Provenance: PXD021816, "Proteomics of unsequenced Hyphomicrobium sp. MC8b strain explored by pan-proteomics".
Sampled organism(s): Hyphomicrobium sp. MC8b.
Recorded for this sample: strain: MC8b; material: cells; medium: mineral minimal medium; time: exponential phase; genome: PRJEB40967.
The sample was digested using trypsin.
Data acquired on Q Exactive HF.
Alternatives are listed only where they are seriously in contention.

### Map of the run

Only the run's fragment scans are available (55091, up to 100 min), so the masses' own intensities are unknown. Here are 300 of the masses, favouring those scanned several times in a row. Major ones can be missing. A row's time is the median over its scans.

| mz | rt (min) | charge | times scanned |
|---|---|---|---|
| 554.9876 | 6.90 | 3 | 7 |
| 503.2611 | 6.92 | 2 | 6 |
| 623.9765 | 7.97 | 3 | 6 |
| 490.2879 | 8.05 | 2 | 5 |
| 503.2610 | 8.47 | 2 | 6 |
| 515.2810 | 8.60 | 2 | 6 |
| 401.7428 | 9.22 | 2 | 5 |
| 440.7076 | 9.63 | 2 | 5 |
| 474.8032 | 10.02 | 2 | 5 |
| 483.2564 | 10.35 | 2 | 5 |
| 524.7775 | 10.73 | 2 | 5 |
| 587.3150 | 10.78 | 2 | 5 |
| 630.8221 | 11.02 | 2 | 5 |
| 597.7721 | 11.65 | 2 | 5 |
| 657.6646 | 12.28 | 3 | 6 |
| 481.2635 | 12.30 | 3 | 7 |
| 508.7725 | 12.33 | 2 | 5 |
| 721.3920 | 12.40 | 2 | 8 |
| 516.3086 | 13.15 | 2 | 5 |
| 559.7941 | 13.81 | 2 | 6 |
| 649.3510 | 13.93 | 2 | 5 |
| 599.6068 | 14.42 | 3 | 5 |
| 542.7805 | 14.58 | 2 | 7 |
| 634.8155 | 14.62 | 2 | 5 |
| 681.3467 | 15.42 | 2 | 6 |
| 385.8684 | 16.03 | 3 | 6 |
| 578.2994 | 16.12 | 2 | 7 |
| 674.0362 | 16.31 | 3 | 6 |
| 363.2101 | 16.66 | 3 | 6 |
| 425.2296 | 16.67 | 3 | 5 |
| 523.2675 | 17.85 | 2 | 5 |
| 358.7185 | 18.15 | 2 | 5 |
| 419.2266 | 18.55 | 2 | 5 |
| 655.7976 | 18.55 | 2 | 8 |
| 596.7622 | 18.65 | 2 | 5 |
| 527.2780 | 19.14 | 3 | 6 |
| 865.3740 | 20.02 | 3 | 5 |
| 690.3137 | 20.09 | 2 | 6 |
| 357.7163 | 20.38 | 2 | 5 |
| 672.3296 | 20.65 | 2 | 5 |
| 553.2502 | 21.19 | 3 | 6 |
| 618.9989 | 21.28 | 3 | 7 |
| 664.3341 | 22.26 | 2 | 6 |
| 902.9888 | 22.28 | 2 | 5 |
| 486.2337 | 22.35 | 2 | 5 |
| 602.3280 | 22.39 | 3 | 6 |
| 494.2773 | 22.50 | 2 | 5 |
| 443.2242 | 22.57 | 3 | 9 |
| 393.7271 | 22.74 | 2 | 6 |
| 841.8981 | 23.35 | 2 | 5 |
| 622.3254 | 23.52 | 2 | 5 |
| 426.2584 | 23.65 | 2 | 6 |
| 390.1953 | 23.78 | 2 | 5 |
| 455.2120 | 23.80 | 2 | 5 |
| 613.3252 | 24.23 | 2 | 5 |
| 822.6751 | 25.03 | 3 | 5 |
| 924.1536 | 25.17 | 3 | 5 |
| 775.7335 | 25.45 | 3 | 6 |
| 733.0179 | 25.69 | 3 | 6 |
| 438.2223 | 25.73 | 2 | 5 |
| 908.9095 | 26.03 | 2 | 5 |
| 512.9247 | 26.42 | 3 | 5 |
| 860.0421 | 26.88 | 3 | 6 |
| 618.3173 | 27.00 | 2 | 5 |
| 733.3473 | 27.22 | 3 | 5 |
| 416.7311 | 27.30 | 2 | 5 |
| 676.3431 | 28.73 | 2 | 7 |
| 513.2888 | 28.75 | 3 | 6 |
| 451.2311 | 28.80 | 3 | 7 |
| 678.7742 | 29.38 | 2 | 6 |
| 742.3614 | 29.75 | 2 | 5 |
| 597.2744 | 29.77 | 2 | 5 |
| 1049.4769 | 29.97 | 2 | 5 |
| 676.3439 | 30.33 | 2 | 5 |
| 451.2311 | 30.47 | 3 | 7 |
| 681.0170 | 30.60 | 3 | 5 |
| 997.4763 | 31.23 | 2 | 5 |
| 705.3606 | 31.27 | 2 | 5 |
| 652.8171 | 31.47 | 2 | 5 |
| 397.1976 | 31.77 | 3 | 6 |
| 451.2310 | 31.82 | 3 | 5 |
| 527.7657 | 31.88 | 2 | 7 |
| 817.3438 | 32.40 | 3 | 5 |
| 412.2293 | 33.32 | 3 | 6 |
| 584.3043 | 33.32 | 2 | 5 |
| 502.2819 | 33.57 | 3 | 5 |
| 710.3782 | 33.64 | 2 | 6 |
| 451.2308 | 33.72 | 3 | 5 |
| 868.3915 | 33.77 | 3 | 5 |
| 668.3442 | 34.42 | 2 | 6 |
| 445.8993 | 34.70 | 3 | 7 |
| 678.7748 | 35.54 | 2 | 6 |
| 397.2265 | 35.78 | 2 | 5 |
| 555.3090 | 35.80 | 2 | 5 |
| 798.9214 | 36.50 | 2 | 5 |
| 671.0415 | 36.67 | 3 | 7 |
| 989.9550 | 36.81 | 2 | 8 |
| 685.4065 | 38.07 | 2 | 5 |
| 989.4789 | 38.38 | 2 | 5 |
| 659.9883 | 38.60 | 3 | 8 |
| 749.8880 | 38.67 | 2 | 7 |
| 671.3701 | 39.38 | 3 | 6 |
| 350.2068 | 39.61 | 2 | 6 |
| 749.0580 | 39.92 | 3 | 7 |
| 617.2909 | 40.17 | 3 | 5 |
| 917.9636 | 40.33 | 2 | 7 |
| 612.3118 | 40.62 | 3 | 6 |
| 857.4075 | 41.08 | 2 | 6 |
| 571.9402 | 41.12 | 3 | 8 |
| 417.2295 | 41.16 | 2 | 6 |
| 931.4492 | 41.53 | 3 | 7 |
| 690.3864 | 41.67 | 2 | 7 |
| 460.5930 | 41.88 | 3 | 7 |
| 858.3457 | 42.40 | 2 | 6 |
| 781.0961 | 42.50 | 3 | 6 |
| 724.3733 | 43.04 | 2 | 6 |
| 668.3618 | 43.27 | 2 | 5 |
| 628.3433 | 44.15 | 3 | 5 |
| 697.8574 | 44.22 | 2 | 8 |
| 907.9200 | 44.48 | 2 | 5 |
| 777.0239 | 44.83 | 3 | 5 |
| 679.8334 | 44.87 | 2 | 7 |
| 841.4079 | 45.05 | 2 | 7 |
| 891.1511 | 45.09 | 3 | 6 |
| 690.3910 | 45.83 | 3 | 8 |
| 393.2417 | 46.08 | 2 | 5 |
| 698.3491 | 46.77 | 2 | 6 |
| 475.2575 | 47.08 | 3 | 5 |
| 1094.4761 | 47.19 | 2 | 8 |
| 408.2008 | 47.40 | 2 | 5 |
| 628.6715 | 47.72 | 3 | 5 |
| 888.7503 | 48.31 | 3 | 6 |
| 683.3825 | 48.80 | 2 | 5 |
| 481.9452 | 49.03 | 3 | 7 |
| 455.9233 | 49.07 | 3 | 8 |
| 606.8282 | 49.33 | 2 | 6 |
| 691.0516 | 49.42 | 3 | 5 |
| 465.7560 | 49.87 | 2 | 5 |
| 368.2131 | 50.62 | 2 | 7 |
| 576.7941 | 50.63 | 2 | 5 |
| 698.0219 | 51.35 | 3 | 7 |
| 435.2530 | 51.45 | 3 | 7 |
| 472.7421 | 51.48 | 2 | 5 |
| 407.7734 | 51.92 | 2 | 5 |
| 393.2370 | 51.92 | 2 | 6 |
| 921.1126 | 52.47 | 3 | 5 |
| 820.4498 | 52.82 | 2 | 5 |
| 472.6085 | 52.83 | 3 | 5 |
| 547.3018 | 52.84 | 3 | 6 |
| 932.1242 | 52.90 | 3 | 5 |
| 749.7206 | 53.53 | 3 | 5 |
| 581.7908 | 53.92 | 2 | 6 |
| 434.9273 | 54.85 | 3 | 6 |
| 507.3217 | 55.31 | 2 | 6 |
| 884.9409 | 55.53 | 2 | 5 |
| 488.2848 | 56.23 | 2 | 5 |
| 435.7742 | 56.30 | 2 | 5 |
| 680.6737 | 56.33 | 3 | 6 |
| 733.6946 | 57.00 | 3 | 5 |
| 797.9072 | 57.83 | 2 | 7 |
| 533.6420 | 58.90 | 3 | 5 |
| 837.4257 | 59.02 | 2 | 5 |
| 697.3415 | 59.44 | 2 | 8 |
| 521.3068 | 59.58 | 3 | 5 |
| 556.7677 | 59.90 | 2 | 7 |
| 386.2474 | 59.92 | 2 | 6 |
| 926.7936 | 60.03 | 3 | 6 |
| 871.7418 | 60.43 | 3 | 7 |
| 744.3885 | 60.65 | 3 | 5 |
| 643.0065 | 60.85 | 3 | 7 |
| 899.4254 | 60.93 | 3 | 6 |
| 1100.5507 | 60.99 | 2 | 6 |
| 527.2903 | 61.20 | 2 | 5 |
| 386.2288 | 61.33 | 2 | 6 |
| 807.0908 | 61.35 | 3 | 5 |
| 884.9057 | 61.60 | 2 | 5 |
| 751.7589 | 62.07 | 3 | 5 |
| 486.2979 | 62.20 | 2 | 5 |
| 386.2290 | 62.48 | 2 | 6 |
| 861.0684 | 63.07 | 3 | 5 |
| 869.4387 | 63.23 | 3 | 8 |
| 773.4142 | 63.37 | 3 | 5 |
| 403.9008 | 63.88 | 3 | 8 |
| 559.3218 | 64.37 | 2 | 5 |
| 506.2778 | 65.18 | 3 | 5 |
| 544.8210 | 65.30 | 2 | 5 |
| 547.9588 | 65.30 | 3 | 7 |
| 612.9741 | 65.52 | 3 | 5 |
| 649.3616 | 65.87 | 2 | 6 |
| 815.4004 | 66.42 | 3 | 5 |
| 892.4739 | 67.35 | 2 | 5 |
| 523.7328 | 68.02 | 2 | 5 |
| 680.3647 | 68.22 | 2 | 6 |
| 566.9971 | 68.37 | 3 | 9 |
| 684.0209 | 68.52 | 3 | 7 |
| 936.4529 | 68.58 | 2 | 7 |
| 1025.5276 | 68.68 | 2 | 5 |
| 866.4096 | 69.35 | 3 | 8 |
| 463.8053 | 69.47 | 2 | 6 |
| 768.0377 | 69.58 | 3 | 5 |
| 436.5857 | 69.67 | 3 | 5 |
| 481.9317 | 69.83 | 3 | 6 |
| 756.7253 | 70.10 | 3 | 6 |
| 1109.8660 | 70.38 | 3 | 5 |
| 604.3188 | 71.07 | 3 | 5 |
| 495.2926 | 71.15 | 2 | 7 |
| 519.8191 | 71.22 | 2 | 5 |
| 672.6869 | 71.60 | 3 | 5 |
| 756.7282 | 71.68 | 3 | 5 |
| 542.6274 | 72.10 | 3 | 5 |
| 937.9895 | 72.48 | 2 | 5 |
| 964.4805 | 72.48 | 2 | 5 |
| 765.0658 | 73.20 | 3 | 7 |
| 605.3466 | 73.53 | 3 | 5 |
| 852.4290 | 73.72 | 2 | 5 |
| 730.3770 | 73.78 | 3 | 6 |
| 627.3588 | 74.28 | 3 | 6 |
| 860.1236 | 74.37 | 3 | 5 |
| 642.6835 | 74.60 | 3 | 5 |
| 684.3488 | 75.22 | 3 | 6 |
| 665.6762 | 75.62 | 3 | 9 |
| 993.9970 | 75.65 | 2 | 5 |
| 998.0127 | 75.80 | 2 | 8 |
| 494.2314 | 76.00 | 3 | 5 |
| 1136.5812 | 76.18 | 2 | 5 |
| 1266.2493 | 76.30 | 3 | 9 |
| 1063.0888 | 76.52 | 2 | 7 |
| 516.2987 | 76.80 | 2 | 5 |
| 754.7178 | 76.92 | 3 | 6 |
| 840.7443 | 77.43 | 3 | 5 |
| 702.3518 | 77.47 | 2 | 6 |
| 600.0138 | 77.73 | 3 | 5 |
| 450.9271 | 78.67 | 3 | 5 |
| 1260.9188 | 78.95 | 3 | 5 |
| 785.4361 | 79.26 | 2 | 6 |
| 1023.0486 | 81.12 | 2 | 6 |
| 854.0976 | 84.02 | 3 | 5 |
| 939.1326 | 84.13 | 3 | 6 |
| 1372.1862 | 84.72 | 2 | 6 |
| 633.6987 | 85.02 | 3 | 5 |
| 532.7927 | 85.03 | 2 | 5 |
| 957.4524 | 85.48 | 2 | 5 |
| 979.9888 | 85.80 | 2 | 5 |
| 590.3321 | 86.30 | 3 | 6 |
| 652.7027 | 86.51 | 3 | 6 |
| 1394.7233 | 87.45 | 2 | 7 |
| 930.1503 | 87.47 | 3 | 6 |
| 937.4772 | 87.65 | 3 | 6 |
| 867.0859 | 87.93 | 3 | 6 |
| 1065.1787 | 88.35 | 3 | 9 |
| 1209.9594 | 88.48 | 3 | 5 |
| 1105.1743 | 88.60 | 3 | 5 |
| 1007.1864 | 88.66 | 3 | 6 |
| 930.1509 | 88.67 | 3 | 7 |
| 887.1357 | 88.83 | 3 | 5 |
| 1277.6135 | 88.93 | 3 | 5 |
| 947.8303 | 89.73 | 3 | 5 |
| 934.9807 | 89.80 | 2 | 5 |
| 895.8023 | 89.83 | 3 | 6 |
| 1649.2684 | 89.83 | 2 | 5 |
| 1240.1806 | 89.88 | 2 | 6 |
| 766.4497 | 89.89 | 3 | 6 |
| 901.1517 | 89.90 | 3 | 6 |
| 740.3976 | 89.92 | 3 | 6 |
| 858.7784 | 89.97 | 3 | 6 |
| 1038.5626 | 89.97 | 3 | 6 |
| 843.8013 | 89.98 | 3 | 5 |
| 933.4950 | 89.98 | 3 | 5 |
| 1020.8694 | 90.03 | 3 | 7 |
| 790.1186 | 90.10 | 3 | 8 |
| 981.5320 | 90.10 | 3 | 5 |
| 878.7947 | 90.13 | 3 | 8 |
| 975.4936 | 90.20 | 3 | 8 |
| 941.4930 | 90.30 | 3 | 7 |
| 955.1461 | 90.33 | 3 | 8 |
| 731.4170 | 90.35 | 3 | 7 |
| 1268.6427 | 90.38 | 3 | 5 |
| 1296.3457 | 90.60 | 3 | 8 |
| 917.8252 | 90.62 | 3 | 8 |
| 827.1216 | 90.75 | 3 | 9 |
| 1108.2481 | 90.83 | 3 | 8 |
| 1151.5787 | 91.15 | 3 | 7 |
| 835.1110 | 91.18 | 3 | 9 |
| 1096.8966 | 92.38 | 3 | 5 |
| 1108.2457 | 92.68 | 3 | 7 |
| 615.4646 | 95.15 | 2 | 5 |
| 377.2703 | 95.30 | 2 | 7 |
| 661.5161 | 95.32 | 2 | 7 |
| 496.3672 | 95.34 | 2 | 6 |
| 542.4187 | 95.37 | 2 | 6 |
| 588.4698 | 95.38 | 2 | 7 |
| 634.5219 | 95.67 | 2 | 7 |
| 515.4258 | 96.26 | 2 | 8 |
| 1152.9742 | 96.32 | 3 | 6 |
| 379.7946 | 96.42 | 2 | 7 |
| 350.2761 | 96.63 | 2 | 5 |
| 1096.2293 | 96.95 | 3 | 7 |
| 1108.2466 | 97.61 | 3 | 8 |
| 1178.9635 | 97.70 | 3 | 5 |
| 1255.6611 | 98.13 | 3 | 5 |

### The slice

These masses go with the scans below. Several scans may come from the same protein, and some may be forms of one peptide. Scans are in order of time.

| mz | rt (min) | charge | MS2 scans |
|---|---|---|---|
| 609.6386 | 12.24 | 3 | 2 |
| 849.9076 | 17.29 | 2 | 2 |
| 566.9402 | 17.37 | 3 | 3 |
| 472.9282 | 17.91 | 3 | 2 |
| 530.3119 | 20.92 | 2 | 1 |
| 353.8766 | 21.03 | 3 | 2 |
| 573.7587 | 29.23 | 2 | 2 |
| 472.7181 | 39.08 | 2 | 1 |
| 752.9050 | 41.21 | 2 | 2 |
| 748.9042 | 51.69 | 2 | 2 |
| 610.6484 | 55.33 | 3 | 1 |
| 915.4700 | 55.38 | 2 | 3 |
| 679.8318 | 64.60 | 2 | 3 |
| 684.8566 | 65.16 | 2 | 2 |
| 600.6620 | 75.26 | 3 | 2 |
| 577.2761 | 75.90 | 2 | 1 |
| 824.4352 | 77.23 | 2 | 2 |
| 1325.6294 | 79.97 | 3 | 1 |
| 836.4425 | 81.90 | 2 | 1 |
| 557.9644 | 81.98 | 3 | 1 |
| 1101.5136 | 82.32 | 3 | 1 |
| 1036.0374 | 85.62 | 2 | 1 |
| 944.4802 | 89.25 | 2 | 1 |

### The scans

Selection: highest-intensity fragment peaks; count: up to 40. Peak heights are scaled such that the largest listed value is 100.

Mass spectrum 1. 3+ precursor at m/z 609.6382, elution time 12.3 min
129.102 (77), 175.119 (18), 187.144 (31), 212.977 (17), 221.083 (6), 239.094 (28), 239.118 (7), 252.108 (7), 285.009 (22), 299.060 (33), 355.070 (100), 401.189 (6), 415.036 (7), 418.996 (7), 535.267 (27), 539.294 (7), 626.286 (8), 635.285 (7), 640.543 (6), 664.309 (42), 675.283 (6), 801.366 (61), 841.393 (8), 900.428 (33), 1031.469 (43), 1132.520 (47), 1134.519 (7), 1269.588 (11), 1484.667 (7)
Ions assigned:
  175.12 y1
  535.27 y4
  664.31 y5
  801.37 y6
  401.19 y6^2+
  900.43 y7
  1031.47 y8
  1132.52 y9
  1269.59 y10
  635.29 y10^2+
  1484.67 y12
  626.29 y10-H2O^2+
  841.39 y14-NH3^2+
  252.11 internal NH
Proposed peptides:
1. KTITNHTMVHEQMTR: 0.99
Source protein: Citrate synthase (SAMN04488557_2030, A0A1I7NFV2, Hyphomicrobium facile)

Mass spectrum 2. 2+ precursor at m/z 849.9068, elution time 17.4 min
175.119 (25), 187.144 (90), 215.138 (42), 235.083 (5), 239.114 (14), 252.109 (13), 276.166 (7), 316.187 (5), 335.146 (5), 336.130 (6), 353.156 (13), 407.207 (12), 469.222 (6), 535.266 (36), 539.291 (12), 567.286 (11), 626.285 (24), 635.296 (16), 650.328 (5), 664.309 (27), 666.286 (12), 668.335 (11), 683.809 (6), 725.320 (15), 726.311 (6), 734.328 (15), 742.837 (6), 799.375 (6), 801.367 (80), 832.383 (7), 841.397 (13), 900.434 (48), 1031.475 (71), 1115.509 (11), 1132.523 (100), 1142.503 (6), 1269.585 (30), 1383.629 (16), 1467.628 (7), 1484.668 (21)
Relative to scan 1, the neutral mass is about 128.09 Da lighter. The peaks in common include that scan's y5, y6, y7, y8, y9, y10, y10^2+ and y12.
Ions assigned:
  175.12 y1
  276.17 y2
  407.21 y3
  535.27 y4
  664.31 y5
  801.37 y6
  900.43 y7
  1031.48 y8
  1132.52 y9
  1269.59 y10
  635.30 y10^2+
  1383.63 y11
  1484.67 y12
  742.84 y12^2+
  215.14 b2
  316.19 b3
  567.29 b5
  668.34 b6
  799.38 b7
  626.29 y10-H2O^2+
  683.81 y11-NH3^2+
  734.33 y12-NH3^2+
  650.33 b6-H2O
  187.14 a2
  539.29 a5
  841.40 prec-NH3^2+
  239.11 internal HT
  252.11 internal NH
  335.15 internal TNH-H2O
  353.16 internal TNH
  469.22 internal HTMV
Proposed peptides:
1. TITNHTMVHEQMTR: 0.99
Source protein: Citrate synthase (SAMN04488557_2030, A0A1I7NFV2, Hyphomicrobium facile)

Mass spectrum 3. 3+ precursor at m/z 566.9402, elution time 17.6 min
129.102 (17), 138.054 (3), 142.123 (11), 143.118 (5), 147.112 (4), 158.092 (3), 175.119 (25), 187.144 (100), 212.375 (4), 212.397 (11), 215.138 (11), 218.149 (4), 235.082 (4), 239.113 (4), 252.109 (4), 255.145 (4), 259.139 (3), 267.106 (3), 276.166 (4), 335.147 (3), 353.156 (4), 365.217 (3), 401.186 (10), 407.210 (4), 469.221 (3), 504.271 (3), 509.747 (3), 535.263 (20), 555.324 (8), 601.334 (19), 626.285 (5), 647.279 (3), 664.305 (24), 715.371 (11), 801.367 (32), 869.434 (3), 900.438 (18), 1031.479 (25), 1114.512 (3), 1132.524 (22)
Same neutral mass as scan 2, in a different charge state and at about the same time. Shared peaks include that scan's y2, y3, y4, y5, y6, y7, y8 and y9.
Ions assigned:
  175.12 y1
  276.17 y2
  407.21 y3
  535.26 y4
  664.31 y5
  801.37 y6
  401.19 y6^2+
  900.44 y7
  1031.48 y8
  1132.52 y9
  215.14 b2
  158.09 y1-NH3
  259.14 y2-NH3
  647.28 y5-NH3
  1114.51 y9-H2O
  626.29 y10-H2O^2+
  509.75 b9-NH3^2+
  187.14 a2
  239.11 internal HT
  252.11 internal NH
  267.11 internal HE
  335.15 internal TNH-H2O
  353.16 internal TNH
  469.22 internal HTMV
Proposed peptides:
1. TITNHTMVHEQMTR: 0.99
Source protein: Citrate synthase (SAMN04488557_2030, A0A1I7NFV2, Hyphomicrobium facile)

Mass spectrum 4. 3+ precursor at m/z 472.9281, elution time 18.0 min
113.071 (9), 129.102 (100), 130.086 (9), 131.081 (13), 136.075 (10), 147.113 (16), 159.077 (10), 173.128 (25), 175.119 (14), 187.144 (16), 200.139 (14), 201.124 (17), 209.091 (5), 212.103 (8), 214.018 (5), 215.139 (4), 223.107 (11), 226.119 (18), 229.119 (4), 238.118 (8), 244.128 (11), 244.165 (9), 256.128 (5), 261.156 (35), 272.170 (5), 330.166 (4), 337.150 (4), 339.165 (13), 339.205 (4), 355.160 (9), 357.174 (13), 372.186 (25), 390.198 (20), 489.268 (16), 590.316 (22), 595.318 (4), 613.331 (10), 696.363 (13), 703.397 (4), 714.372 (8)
Ions assigned: none made
Proposed peptides: not identified

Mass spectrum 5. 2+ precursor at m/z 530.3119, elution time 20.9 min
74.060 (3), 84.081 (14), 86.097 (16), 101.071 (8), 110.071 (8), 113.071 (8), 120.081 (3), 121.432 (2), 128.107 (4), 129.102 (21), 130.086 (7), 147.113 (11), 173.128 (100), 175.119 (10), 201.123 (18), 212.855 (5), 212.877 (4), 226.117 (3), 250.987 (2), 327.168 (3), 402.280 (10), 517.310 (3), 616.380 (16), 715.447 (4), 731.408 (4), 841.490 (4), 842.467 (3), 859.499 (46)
Ions assigned:
  147.11 y1
  402.28 y3
  517.31 y4
  616.38 y5
  715.45 y6
  859.50 y8
  201.12 b2
  129.10 y1-H2O
  130.09 y1-NH3
  841.49 y8-H2O
  842.47 y8-NH3
  327.17 b4-H2O
  74.06 a1
  173.13 a2
  84.08 imm K-NH3
Proposed peptides:
1. TVGSVVDRVK: 0.99
Source protein: Acyl carrier protein NodF (SAMN04488557_4116, A0A1I7NWR5, Hyphomicrobium facile)

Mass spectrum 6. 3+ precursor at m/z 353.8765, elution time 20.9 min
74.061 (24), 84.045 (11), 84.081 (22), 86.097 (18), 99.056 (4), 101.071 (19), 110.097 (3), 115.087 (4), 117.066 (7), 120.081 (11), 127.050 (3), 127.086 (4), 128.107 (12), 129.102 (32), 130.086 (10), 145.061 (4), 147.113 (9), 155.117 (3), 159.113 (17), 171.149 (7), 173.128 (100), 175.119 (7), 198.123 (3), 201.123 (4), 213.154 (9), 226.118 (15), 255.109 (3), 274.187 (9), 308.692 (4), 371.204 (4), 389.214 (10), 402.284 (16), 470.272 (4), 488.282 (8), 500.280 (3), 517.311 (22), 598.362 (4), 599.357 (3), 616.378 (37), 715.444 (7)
Same neutral mass as scan 5, at another charge and at about the same time. Shared peaks include that scan's b2, y1, y3, y4, y5 and y6.
Ions assigned:
  147.11 y1
  74.06 y1^2+
  402.28 y3
  517.31 y4
  616.38 y5
  308.69 y5^2+
  715.44 y6
  201.12 b2
  129.10 y1-H2O
  130.09 y1-NH3
  500.28 y4-NH3
  598.36 y5-H2O
  599.36 y5-NH3
  173.13 a2
  117.07 internal GS-CO
  127.05 internal GS-H2O
  145.06 internal GS
  371.20 internal VDR
  470.27 internal VVDR
  84.08 imm K-NH3
Proposed peptides:
1. TVGSVVDRVK: 0.99
Source protein: Acyl carrier protein NodF (SAMN04488557_4116, A0A1I7NWR5, Hyphomicrobium facile)

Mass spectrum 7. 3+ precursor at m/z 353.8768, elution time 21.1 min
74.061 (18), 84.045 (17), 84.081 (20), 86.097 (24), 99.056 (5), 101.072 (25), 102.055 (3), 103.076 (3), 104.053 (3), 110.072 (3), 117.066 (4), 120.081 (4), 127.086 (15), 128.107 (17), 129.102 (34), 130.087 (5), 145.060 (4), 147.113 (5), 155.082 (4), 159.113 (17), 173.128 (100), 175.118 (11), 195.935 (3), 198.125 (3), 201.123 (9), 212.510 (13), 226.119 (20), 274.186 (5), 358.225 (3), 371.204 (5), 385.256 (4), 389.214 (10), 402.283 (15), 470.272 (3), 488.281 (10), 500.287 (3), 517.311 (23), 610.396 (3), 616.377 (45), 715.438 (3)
Same neutral mass as scan 5, in a different charge state and at about the same time. The peaks in common include scan 5's b2, y1, y3, y4, y5 and y6.
Ions assigned:
  147.11 y1
  74.06 y1^2+
  402.28 y3
  517.31 y4
  616.38 y5
  715.44 y6
  358.23 y6^2+
  201.12 b2
  129.10 y1-H2O
  130.09 y1-NH3
  385.26 y3-NH3
  500.29 y4-NH3
  173.13 a2
  117.07 internal GS-CO
  145.06 internal GS
  371.20 internal VDR
  470.27 internal VVDR
  84.08 imm K-NH3
Proposed peptides:
1. TVGSVVDRVK: 0.99
Source protein: Acyl carrier protein NodF (SAMN04488557_4116, A0A1I7NWR5, Hyphomicrobium facile)

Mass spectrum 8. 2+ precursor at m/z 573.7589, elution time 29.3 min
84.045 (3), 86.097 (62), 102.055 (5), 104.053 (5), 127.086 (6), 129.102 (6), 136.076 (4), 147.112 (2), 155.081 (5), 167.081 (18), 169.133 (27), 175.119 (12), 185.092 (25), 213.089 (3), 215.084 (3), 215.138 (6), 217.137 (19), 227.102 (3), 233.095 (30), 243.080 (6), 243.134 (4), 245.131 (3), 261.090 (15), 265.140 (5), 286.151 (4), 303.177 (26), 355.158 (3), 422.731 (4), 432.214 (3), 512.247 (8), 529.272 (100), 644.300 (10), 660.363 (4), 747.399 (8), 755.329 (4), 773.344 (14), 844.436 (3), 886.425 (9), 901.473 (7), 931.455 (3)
Ions assigned:
  175.12 y1
  303.18 y2
  529.27 y4
  265.14 y4^2+
  644.30 y5
  773.34 y6
  886.43 y7
  261.09 b2
  286.15 y2-NH3
  512.25 y4-NH3
  755.33 y6-H2O
  243.08 b2-H2O
  102.06 a1
  233.10 a2
  215.14 internal IE-CO
  217.14 internal MI-CO
  227.10 internal PE
  243.13 internal IE
  245.13 internal MI
  355.16 internal PEQ
  84.05 imm E-H2O
  86.10 imm L/I
  104.05 imm M
Proposed peptides:
1. EMIEDPEQR: 0.99
Source protein: Citrate synthase (SAMN04488557_2030, A0A1I7NFV2, Hyphomicrobium facile)

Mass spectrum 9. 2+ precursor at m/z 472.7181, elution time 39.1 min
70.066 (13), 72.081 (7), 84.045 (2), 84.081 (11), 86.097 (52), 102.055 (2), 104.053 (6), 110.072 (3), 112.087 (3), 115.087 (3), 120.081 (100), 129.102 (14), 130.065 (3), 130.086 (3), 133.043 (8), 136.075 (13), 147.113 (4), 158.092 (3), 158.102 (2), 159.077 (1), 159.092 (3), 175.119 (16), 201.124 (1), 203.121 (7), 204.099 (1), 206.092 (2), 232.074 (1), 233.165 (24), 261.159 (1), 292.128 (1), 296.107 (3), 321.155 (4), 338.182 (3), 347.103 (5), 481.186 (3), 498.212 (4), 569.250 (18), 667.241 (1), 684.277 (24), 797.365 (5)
Ions assigned:
  175.12 y1
  338.18 y2
  498.21 y3
  569.25 y4
  684.28 y5
  797.37 y6
  261.16 b2
  158.09 y1-NH3
  321.16 y2-NH3
  481.19 y3-NH3
  233.17 a2
  232.07 internal AC[Carbamidomethyl]
  347.10 internal DAC[Carbamidomethyl]
  86.10 imm L/I
  112.09 imm R-NH3
  120.08 imm F
  133.04 imm C(cam)
  136.08 imm Y
Proposed peptides:
1. FLDAC[Carbamidomethyl]YR: 0.99
Source protein: Uncharacterized protein (SAMN04488557_1225, A0A1I7N3U8, Hyphomicrobium facile)

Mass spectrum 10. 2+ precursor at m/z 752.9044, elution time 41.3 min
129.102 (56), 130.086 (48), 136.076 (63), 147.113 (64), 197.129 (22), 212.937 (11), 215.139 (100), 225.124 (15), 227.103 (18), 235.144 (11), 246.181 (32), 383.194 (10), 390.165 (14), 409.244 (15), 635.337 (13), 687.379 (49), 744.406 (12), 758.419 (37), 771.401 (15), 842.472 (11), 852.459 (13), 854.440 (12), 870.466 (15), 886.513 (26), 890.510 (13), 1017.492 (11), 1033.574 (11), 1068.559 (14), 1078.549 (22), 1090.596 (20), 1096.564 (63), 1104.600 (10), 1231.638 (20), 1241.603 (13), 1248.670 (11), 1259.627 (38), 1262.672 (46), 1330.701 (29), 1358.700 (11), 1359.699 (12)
Ions assigned: none made
Proposed peptides: none found

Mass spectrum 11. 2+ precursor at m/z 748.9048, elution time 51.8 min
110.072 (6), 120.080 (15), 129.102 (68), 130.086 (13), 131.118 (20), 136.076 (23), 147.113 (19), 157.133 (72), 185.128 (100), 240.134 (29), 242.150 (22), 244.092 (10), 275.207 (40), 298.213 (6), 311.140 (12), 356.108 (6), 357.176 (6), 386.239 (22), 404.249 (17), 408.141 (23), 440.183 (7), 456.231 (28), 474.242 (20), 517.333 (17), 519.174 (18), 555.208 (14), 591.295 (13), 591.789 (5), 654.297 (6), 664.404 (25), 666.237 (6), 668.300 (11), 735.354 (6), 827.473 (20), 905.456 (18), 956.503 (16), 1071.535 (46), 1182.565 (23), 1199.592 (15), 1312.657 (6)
Ions assigned:
  147.11 y1
  275.21 y2
  404.25 y3
  517.33 y4
  664.40 y5
  956.50 y7
  1071.54 y8
  1199.59 y9
  185.13 b2
  298.21 b3
  129.10 y1-H2O
  130.09 y1-NH3
  386.24 y3-H2O
  1182.57 y9-NH3
  591.30 y9-H2O^2+
  591.79 y9-NH3^2+
  157.13 a2
  242.15 internal LQ
  244.09 internal QD
  311.14 internal YF
  357.18 internal LQD
  408.14 internal DEY
  440.18 internal EYF
  555.21 internal DEYF
  120.08 imm F
  136.08 imm Y
Proposed peptides:
1. IALQDEYFIEKK: 0.99
Source protein: Citrate synthase (SAMN04488557_2030, A0A1I7NFV2, Hyphomicrobium facile)

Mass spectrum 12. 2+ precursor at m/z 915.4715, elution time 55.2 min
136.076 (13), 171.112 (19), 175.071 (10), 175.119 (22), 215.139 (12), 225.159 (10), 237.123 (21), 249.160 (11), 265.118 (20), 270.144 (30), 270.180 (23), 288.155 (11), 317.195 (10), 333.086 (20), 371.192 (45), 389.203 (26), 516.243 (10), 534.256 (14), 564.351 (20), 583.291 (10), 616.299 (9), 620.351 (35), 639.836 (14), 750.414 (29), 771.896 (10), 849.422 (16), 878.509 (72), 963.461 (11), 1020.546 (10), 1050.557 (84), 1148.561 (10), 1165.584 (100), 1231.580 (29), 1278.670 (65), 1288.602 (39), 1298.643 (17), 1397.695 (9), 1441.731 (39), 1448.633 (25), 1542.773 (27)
Ions assigned:
  175.12 y1
  564.35 y4
  750.41 y6
  878.51 y7
  1050.56 y9
  1165.58 y10
  583.29 y10^2+
  1278.67 y11
  639.84 y11^2+
  1441.73 y12
  1542.77 y13
  771.90 y13^2+
  175.07 b2
  288.16 b3
  389.20 b4
  1148.56 y10-NH3
  270.14 b3-H2O
  371.19 b4-H2O
  534.26 b5-H2O
  215.14 internal IT
  237.12 internal TY-CO
  265.12 internal TY
  136.08 imm Y
Proposed peptides:
1. SSITYIDGDKGELLYR: 0.99
Source protein: Citrate synthase (SAMN04488557_2030, A0A1I7NFV2, Hyphomicrobium facile)

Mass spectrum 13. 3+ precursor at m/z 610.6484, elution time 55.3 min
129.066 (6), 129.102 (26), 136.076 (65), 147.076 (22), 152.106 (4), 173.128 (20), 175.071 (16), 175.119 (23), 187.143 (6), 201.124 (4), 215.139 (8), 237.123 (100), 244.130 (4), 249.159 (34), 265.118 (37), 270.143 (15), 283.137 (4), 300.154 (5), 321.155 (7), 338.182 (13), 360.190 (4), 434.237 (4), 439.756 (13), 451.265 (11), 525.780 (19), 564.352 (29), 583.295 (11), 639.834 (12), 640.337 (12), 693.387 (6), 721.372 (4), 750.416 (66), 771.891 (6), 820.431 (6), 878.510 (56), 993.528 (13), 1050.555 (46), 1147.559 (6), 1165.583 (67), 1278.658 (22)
Same neutral mass as scan 12, in a different charge state and at about the same time. Recurring here: that scan's y6, y7, y9, y10, y10^2+, y11, y11^2+ and y13^2+.
Ions assigned:
  175.12 y1
  338.18 y2
  451.27 y3
  564.35 y4
  693.39 y5
  750.42 y6
  878.51 y7
  439.76 y7^2+
  993.53 y8
  1050.56 y9
  525.78 y9^2+
  1165.58 y10
  583.30 y10^2+
  1278.66 y11
  639.83 y11^2+
  721.37 y12^2+
  771.89 y13^2+
  175.07 b2
  321.16 y2-NH3
  434.24 y3-NH3
  1147.56 y10-H2O
  270.14 b3-H2O
  147.08 a2
  173.13 internal SI-CO
  187.14 internal IT-CO
  201.12 internal SI
  215.14 internal IT
  237.12 internal TY-CO
  244.13 internal DK
  265.12 internal TY
  300.15 internal GEL
  136.08 imm Y
  640.34 y11^2+ M+1
Proposed peptides:
1. SSITYIDGDKGELLYR: 0.99
Source protein: Citrate synthase (SAMN04488557_2030, A0A1I7NFV2, Hyphomicrobium facile)

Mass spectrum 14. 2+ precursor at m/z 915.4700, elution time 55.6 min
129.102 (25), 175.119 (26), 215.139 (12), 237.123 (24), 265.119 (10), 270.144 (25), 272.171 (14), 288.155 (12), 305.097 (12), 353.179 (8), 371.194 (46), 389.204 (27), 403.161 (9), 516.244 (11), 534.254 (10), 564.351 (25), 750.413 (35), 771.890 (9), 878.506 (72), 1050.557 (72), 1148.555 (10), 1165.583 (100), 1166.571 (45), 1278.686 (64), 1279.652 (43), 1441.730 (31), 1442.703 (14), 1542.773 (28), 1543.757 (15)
Same neutral mass as scan 13, in a different charge state and at about the same time. Shared peaks include scan 13's y1, y4, y6, y7, y9, y10 and y13^2+.
Ions assigned:
  175.12 y1
  564.35 y4
  750.41 y6
  878.51 y7
  1050.56 y9
  1165.58 y10
  1441.73 y12
  1542.77 y13
  771.89 y13^2+
  288.16 b3
  389.20 b4
  1148.56 y10-NH3
  270.14 b3-H2O
  371.19 b4-H2O
  534.25 b5-H2O
  215.14 internal IT
  237.12 internal TY-CO
  265.12 internal TY
Proposed peptides:
1. SSITYIDGDKGELLYR: 0.99
Source protein: Citrate synthase (SAMN04488557_2030, A0A1I7NFV2, Hyphomicrobium facile)

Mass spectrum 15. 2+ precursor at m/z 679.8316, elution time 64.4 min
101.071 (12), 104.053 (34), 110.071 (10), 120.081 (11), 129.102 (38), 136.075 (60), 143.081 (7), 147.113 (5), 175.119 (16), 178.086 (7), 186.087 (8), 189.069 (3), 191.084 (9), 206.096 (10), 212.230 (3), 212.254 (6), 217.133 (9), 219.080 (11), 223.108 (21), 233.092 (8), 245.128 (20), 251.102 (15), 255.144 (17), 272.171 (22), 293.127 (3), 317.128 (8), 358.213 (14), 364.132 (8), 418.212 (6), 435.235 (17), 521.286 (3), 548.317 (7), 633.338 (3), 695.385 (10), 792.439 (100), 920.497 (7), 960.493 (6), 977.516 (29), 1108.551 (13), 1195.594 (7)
Ions assigned:
  175.12 y1
  272.17 y2
  435.24 y3
  548.32 y4
  695.39 y5
  792.44 y6
  920.50 y7
  977.52 y8
  1108.55 y9
  1195.59 y10
  251.10 b2
  255.14 y2-NH3
  418.21 y3-NH3
  960.49 y8-NH3
  233.09 b2-H2O
  364.13 b3-H2O
  223.11 a2
  186.09 internal GQ
  189.07 internal MG
  191.08 internal SM-CO
  217.13 internal PF-CO
  219.08 internal SM
  245.13 internal PF
  317.13 internal MGQ
  358.21 internal PFI
  101.07 imm Q
  104.05 imm M
  120.08 imm F
  136.08 imm Y
Proposed peptides:
1. YSMGQPFIYPR: 0.99
Source protein: Citrate synthase (SAMN04488557_2030, A0A1I7NFV2, Hyphomicrobium facile)

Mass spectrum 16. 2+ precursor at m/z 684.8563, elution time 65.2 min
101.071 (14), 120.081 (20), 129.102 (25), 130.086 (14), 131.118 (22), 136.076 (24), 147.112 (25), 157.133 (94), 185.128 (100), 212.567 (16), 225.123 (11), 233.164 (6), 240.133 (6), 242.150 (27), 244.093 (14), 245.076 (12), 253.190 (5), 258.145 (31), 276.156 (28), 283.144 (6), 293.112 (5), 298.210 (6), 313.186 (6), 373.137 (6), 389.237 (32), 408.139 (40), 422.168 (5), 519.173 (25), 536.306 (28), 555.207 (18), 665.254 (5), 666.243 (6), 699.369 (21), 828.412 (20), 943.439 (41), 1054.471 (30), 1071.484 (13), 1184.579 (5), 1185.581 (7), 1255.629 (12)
Compared with scan 11, this peptide measures about 128.10 Da lighter. Recurring here: that scan's b2, b3 and y1. Moved by the same mass: that scan's y3 to 276.16 (y2 here), y4 to 389.24 (y3 here), y5 to 536.31 (y4 here), y7 to 828.41 (y6 here), y8 to 943.44 (y7 here).
Ions assigned:
  147.11 y1
  276.16 y2
  389.24 y3
  536.31 y4
  699.37 y5
  828.41 y6
  943.44 y7
  1071.48 y8
  1184.58 y9
  1255.63 y10
  185.13 b2
  298.21 b3
  129.10 y1-H2O
  130.09 y1-NH3
  258.15 y2-H2O
  1054.47 y8-NH3
  157.13 a2
  242.15 internal LQ
  244.09 internal QD
  245.08 internal DE
  293.11 internal EY
  313.19 internal ALQ
  373.14 internal QDE
  408.14 internal DEY
  555.21 internal DEYF
  101.07 imm Q
  120.08 imm F
  136.08 imm Y
  1185.58 y9 M+1
Proposed peptides:
1. IALQDEYFIEK: 0.99
Source protein: Citrate synthase (SAMN04488557_2030, A0A1I7NFV2, Hyphomicrobium facile)

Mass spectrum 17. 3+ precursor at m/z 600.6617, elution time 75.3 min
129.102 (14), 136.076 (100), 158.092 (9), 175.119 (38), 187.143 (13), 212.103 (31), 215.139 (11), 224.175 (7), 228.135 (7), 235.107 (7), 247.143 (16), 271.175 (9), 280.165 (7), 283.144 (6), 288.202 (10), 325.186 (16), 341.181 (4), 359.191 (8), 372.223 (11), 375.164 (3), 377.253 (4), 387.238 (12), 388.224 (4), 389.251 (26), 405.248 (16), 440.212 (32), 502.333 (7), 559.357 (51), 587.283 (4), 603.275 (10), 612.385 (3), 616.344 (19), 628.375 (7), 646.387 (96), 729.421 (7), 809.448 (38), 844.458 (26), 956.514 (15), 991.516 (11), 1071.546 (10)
Ions assigned:
  175.12 y1
  288.20 y2
  389.25 y3
  502.33 y4
  559.36 y5
  646.39 y6
  809.45 y7
  956.51 y8
  1071.55 y9
  405.25 b3
  616.34 b5
  729.42 b6
  844.46 b7
  991.52 b8
  158.09 y1-NH3
  271.18 y2-NH3
  372.22 y3-NH3
  628.38 y6-H2O
  224.18 b2-H2O
  387.24 b3-H2O
  388.22 b3-NH3
  377.25 a3
  187.14 internal IT-CO
  212.10 internal PN
  215.14 internal IT
  228.14 internal NI
  325.19 internal PNI
  359.19 internal SGIT
  375.16 internal YPN
  440.21 internal PNID
  587.28 internal PNIDF
  136.08 imm Y
Proposed peptides:
1. KLYPNIDFYSGITLR: 0.99
Source protein: Citrate synthase (SAMN04488557_2030, A0A1I7NFV2, Hyphomicrobium facile)

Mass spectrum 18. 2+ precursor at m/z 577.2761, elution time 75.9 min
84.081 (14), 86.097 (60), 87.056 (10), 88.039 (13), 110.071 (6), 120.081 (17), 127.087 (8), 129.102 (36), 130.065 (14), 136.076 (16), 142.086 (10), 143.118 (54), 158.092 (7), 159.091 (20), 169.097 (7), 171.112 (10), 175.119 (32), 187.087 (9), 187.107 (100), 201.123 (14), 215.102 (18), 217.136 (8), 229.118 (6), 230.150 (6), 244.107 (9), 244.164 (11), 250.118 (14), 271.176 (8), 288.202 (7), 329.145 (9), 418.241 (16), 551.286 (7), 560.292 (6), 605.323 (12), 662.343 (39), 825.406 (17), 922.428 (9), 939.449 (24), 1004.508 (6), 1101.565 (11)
Ions assigned:
  175.12 y1
  288.20 y2
  605.32 y4
  662.34 y5
  825.41 y6
  939.45 y7
  215.10 b2
  329.15 b3
  158.09 y1-NH3
  271.18 y2-NH3
  922.43 y7-NH3
  88.04 a1
  187.11 a2
  244.11 internal GW
  86.10 imm L/I
  87.06 imm N
  136.08 imm Y
  159.09 imm W
Proposed peptides:
1. DVNYGWMLR: 0.50
2. DVNYGWMIR: 0.50
Leucine and isoleucine cannot be told apart here.
Source protein: Cytochrome b (SAMN04488557_0758, A0A1I7MYE0, Hyphomicrobium facile)

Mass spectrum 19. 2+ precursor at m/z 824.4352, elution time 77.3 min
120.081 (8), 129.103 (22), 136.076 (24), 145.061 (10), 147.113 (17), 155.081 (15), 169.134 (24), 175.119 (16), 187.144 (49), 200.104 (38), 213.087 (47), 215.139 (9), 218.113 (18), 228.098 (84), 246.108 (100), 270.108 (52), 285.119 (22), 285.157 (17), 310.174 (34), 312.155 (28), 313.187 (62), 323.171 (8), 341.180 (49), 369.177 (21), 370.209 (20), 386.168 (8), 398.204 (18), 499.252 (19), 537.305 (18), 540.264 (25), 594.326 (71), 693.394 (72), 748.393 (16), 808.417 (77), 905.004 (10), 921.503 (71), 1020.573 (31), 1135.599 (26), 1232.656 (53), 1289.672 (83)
Ions assigned: none made
Proposed peptides: unknown

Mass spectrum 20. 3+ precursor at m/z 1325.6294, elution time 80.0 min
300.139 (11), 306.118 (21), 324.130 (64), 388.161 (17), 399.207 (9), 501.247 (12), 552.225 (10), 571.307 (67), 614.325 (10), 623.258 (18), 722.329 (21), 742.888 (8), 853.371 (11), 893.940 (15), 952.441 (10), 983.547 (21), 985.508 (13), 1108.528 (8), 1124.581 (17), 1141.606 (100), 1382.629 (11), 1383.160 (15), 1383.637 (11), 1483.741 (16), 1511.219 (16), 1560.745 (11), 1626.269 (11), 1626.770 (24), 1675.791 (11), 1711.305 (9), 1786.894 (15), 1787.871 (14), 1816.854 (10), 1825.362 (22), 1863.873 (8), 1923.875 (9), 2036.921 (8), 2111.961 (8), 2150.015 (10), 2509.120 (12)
Ions assigned:
  1141.61 y10
  571.31 y10^2+
  1483.74 y13
  1786.89 y16
  893.94 y16^2+
  1382.63 y25^2+
  1511.22 y28^2+
  1560.75 y29^2+
  1626.27 y30^2+
  1675.79 y31^2+
  1711.31 y32^2+
  1825.36 y34^2+
  324.13 b3
  552.23 b5
  623.26 b6
  722.33 b7
  853.37 b8
  952.44 b9
  1124.58 y10-NH3
  1816.85 y34-NH3^2+
  306.12 b3-H2O
  300.14 internal PMA
  399.21 internal PMAV
  1626.77 y30^2+ M+1
Proposed peptides:
1. DAHPMAVMVGTVGALSSFYHDSTDINDPAQREVASQR at M+2: 0.90
Source protein: Citrate synthase (SAMN04488557_2030, A0A1I7NFV2, Hyphomicrobium facile)

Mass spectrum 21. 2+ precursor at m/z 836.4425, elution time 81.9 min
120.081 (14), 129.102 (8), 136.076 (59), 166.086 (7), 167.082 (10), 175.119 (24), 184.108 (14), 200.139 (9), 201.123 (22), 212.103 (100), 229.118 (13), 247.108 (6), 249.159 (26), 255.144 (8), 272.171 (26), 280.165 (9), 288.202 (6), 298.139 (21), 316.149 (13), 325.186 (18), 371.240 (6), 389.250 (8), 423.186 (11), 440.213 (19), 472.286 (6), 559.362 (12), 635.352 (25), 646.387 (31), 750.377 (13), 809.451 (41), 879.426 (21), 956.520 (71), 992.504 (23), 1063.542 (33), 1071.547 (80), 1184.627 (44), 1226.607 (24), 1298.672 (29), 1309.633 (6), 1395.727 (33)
Relative to scan 17, this peptide measures about 128.09 Da lighter. The peaks in common include that scan's y1, y2, y3, y6, y7, y8 and y9.
Ions assigned:
  175.12 y1
  288.20 y2
  389.25 y3
  646.39 y6
  809.45 y7
  956.52 y8
  1071.55 y9
  1184.63 y10
  1298.67 y11
  1395.73 y12
  371.24 y3-H2O
  249.16 a2
  184.11 internal PN-CO
  212.10 internal PN
  325.19 internal PNI
  440.21 internal PNID
  120.08 imm F
  136.08 imm Y
Proposed peptides:
1. LYPNIDFYSGITLR: 0.99
Source protein: Citrate synthase (SAMN04488557_2030, A0A1I7NFV2, Hyphomicrobium facile)
Looks chimeric with: DLSMYALEDYTVPR [z=2] - b2 229.12, y2 272.17, b3 316.15, y4 472.29, y5 635.35, y6 750.38, y7 879.43, y8 992.50, y9 1063.54, y10 1226.61

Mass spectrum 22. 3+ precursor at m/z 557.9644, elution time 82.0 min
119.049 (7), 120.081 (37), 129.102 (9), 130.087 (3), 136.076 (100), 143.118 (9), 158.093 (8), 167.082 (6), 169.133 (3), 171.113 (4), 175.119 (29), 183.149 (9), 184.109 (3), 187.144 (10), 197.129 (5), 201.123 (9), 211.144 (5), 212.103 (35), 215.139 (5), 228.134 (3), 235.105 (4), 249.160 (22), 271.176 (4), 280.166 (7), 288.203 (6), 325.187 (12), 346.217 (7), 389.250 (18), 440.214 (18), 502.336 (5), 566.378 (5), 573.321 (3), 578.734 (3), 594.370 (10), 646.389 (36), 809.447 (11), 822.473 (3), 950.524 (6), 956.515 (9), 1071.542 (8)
Same neutral mass as scan 21, at another charge and at about the same time. Shared peaks include scan 21's y1, y2, y3, y6, y7, y8 and y9.
Ions assigned:
  175.12 y1
  288.20 y2
  389.25 y3
  502.34 y4
  646.39 y6
  809.45 y7
  956.52 y8
  1071.54 y9
  158.09 y1-NH3
  271.18 y2-NH3
  249.16 a2
  346.22 a3
  143.12 internal GI-CO
  171.11 internal GI
  184.11 internal PN-CO
  187.14 internal IT-CO
  197.13 internal IT-H2O
  212.10 internal PN
  215.14 internal IT
  228.13 internal NI
  325.19 internal PNI
  440.21 internal PNID
  120.08 imm F
  136.08 imm Y
Proposed peptides:
1. LYPNIDFYSGITLR: 0.99
Source protein: Citrate synthase (SAMN04488557_2030, A0A1I7NFV2, Hyphomicrobium facile)

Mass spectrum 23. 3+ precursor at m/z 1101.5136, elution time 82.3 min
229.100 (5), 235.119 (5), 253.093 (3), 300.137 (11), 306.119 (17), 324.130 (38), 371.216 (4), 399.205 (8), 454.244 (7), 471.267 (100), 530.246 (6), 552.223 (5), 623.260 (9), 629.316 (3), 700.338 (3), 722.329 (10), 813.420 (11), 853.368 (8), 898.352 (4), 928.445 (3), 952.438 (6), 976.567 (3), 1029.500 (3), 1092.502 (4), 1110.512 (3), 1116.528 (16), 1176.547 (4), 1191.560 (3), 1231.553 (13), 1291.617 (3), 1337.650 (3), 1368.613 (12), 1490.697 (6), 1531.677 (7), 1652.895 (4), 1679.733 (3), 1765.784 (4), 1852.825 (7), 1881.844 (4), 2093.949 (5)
Ions assigned:
  471.27 y4
  700.34 y6
  813.42 y7
  928.45 y8
  1029.50 y9
  1116.53 y10
  1231.55 y11
  1368.61 y12
  1531.68 y13
  1765.78 y15
  2093.95 y19
  324.13 b3
  552.22 b5
  623.26 b6
  722.33 b7
  853.37 b8
  952.44 b9
  1110.51 b11
  454.24 y4-NH3
  306.12 b3-H2O
  1092.50 b11-H2O
  1191.56 b12-H2O
  229.10 internal PM
  235.12 internal HP
  253.09 internal HD
  300.14 internal PMA
  399.21 internal PMAV
  530.25 internal PMAVM
  629.32 internal PMAVMV
Proposed peptides:
1. DAHPMAVMVGTVGALSSFYHDSTDINDPAQR: 0.99
Source protein: Citrate synthase (SAMN04488557_2030, A0A1I7NFV2, Hyphomicrobium facile)

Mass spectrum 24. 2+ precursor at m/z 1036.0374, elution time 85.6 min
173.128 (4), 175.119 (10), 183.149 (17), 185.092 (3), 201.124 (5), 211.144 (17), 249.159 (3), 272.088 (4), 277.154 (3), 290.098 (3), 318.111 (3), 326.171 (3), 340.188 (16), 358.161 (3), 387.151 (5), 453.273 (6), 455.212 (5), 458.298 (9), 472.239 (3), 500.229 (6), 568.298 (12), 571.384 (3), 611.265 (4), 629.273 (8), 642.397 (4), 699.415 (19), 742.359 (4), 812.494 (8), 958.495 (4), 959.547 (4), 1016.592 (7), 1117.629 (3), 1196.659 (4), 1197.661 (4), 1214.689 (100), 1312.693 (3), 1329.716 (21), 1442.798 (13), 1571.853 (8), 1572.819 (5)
Ions assigned:
  175.12 y1
  642.40 y6
  699.42 y7
  812.49 y8
  1016.59 y10
  1117.63 y11
  1214.69 y12
  1329.72 y13
  1442.80 y14
  1571.85 y15
  290.10 b3
  387.15 b4
  500.23 b5
  629.27 b6
  742.36 b7
  1196.66 y12-H2O
  1197.66 y12-NH3
  1312.69 y13-NH3
  272.09 b3-H2O
  611.27 b6-H2O
  472.24 a5
  183.15 internal PL-CO
  185.09 internal PS
  211.14 internal PL
  326.17 internal DPL
  340.19 internal PLE
  358.16 internal ELD
  453.27 internal PLEL
  455.21 internal DPLE
  568.30 internal PLELD
Proposed peptides:
1. SSDPLELDPTGFIGPSGLLR: 0.99
Source protein: Uncharacterized conserved protein, circularly permuted ATPgrasp superfamily (SAMN04488557_3178, A0A1I7NS95, Hyphomicrobium facile)

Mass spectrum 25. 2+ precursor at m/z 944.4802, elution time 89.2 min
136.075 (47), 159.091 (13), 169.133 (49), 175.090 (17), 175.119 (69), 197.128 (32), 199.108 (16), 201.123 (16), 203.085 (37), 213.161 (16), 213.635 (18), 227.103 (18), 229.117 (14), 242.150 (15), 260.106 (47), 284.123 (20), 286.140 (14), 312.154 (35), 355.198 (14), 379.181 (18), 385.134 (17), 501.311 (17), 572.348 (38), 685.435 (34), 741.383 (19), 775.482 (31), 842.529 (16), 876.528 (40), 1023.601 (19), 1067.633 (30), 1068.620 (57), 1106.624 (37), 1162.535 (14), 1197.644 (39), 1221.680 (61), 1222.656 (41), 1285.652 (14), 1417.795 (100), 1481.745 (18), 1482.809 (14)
Ions assigned:
  175.12 y1
  775.48 y7
  876.53 y8
  1023.60 y9
  1285.65 y11
  203.09 b2
  260.11 b3
  175.09 a2
  242.15 internal AVA
  312.15 internal PVD
Proposed peptides:
1. AMGFPVDM[Oxidation]FTVLFAVAR: 0.95
Source protein: Citrate synthase (SAMN04488557_2030, A0A1I7NFV2, Hyphomicrobium facile)

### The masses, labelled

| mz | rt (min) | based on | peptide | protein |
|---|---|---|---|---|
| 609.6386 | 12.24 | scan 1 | KTITNHTMVHEQMTR | Citrate synthase (A0A1I7NFV2) |
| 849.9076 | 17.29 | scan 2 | TITNHTMVHEQMTR | Citrate synthase (A0A1I7NFV2) |
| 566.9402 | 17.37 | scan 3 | TITNHTMVHEQMTR | Citrate synthase (A0A1I7NFV2) |
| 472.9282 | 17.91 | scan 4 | no label | - |
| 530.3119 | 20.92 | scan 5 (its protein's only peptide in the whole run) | TVGSVVDRVK | Acyl carrier protein NodF (A0A1I7NWR5) (rests on one peptide) |
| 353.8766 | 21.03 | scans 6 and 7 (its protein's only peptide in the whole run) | TVGSVVDRVK | Acyl carrier protein NodF (A0A1I7NWR5) (rests on one peptide) |
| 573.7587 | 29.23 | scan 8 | EMIEDPEQR | Citrate synthase (A0A1I7NFV2) |
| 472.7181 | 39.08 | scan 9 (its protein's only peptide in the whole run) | FLDAC[Carbamidomethyl]YR | Uncharacterized protein (A0A1I7N3U8) (rests on one peptide) |
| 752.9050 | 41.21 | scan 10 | no label | - |
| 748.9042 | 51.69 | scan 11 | IALQDEYFIEKK | Citrate synthase (A0A1I7NFV2) |
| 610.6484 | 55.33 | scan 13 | SSITYIDGDKGELLYR | Citrate synthase (A0A1I7NFV2) |
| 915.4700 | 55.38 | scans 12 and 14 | SSITYIDGDKGELLYR | Citrate synthase (A0A1I7NFV2) |
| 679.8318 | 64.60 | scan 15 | YSMGQPFIYPR | Citrate synthase (A0A1I7NFV2) |
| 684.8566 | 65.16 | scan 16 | IALQDEYFIEK | Citrate synthase (A0A1I7NFV2) |
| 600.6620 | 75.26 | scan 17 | KLYPNIDFYSGITLR | Citrate synthase (A0A1I7NFV2) |
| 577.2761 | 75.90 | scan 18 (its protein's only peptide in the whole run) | DVNYGWMLR (I or L uncertain) | Cytochrome b (A0A1I7MYE0) (rests on one peptide) |
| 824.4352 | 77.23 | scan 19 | no label | - |
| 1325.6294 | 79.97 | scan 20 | DAHPMAVMVGTVGALSSFYHDSTDINDPAQREVASQR at M+2 | Citrate synthase (A0A1I7NFV2) |
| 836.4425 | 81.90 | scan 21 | LYPNIDFYSGITLR | Citrate synthase (A0A1I7NFV2) |
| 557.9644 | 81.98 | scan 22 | LYPNIDFYSGITLR | Citrate synthase (A0A1I7NFV2) |
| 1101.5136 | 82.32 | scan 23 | DAHPMAVMVGTVGALSSFYHDSTDINDPAQR | Citrate synthase (A0A1I7NFV2) |
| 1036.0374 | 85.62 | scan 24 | SSDPLELDPTGFIGPSGLLR | Uncharacterized conserved protein, circularly permuted ATPgrasp superfamily (A0A1I7NS95) |
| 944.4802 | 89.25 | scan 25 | AMGFPVDM[Oxidation]FTVLFAVAR | Citrate synthase (A0A1I7NFV2) |

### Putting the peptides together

- Scans 1, 2, 3, 8, 11, 12, 13, 14, 15, 16, 17, 20, 21, 22, 23 and 25: 12 peptides of Citrate synthase (SAMN04488557_2030, A0A1I7NFV2, Hyphomicrobium facile). These scans cover residues 65-80, 116-130, 138-174, 189-199, 357-399 and 409-417 of its 436 residues.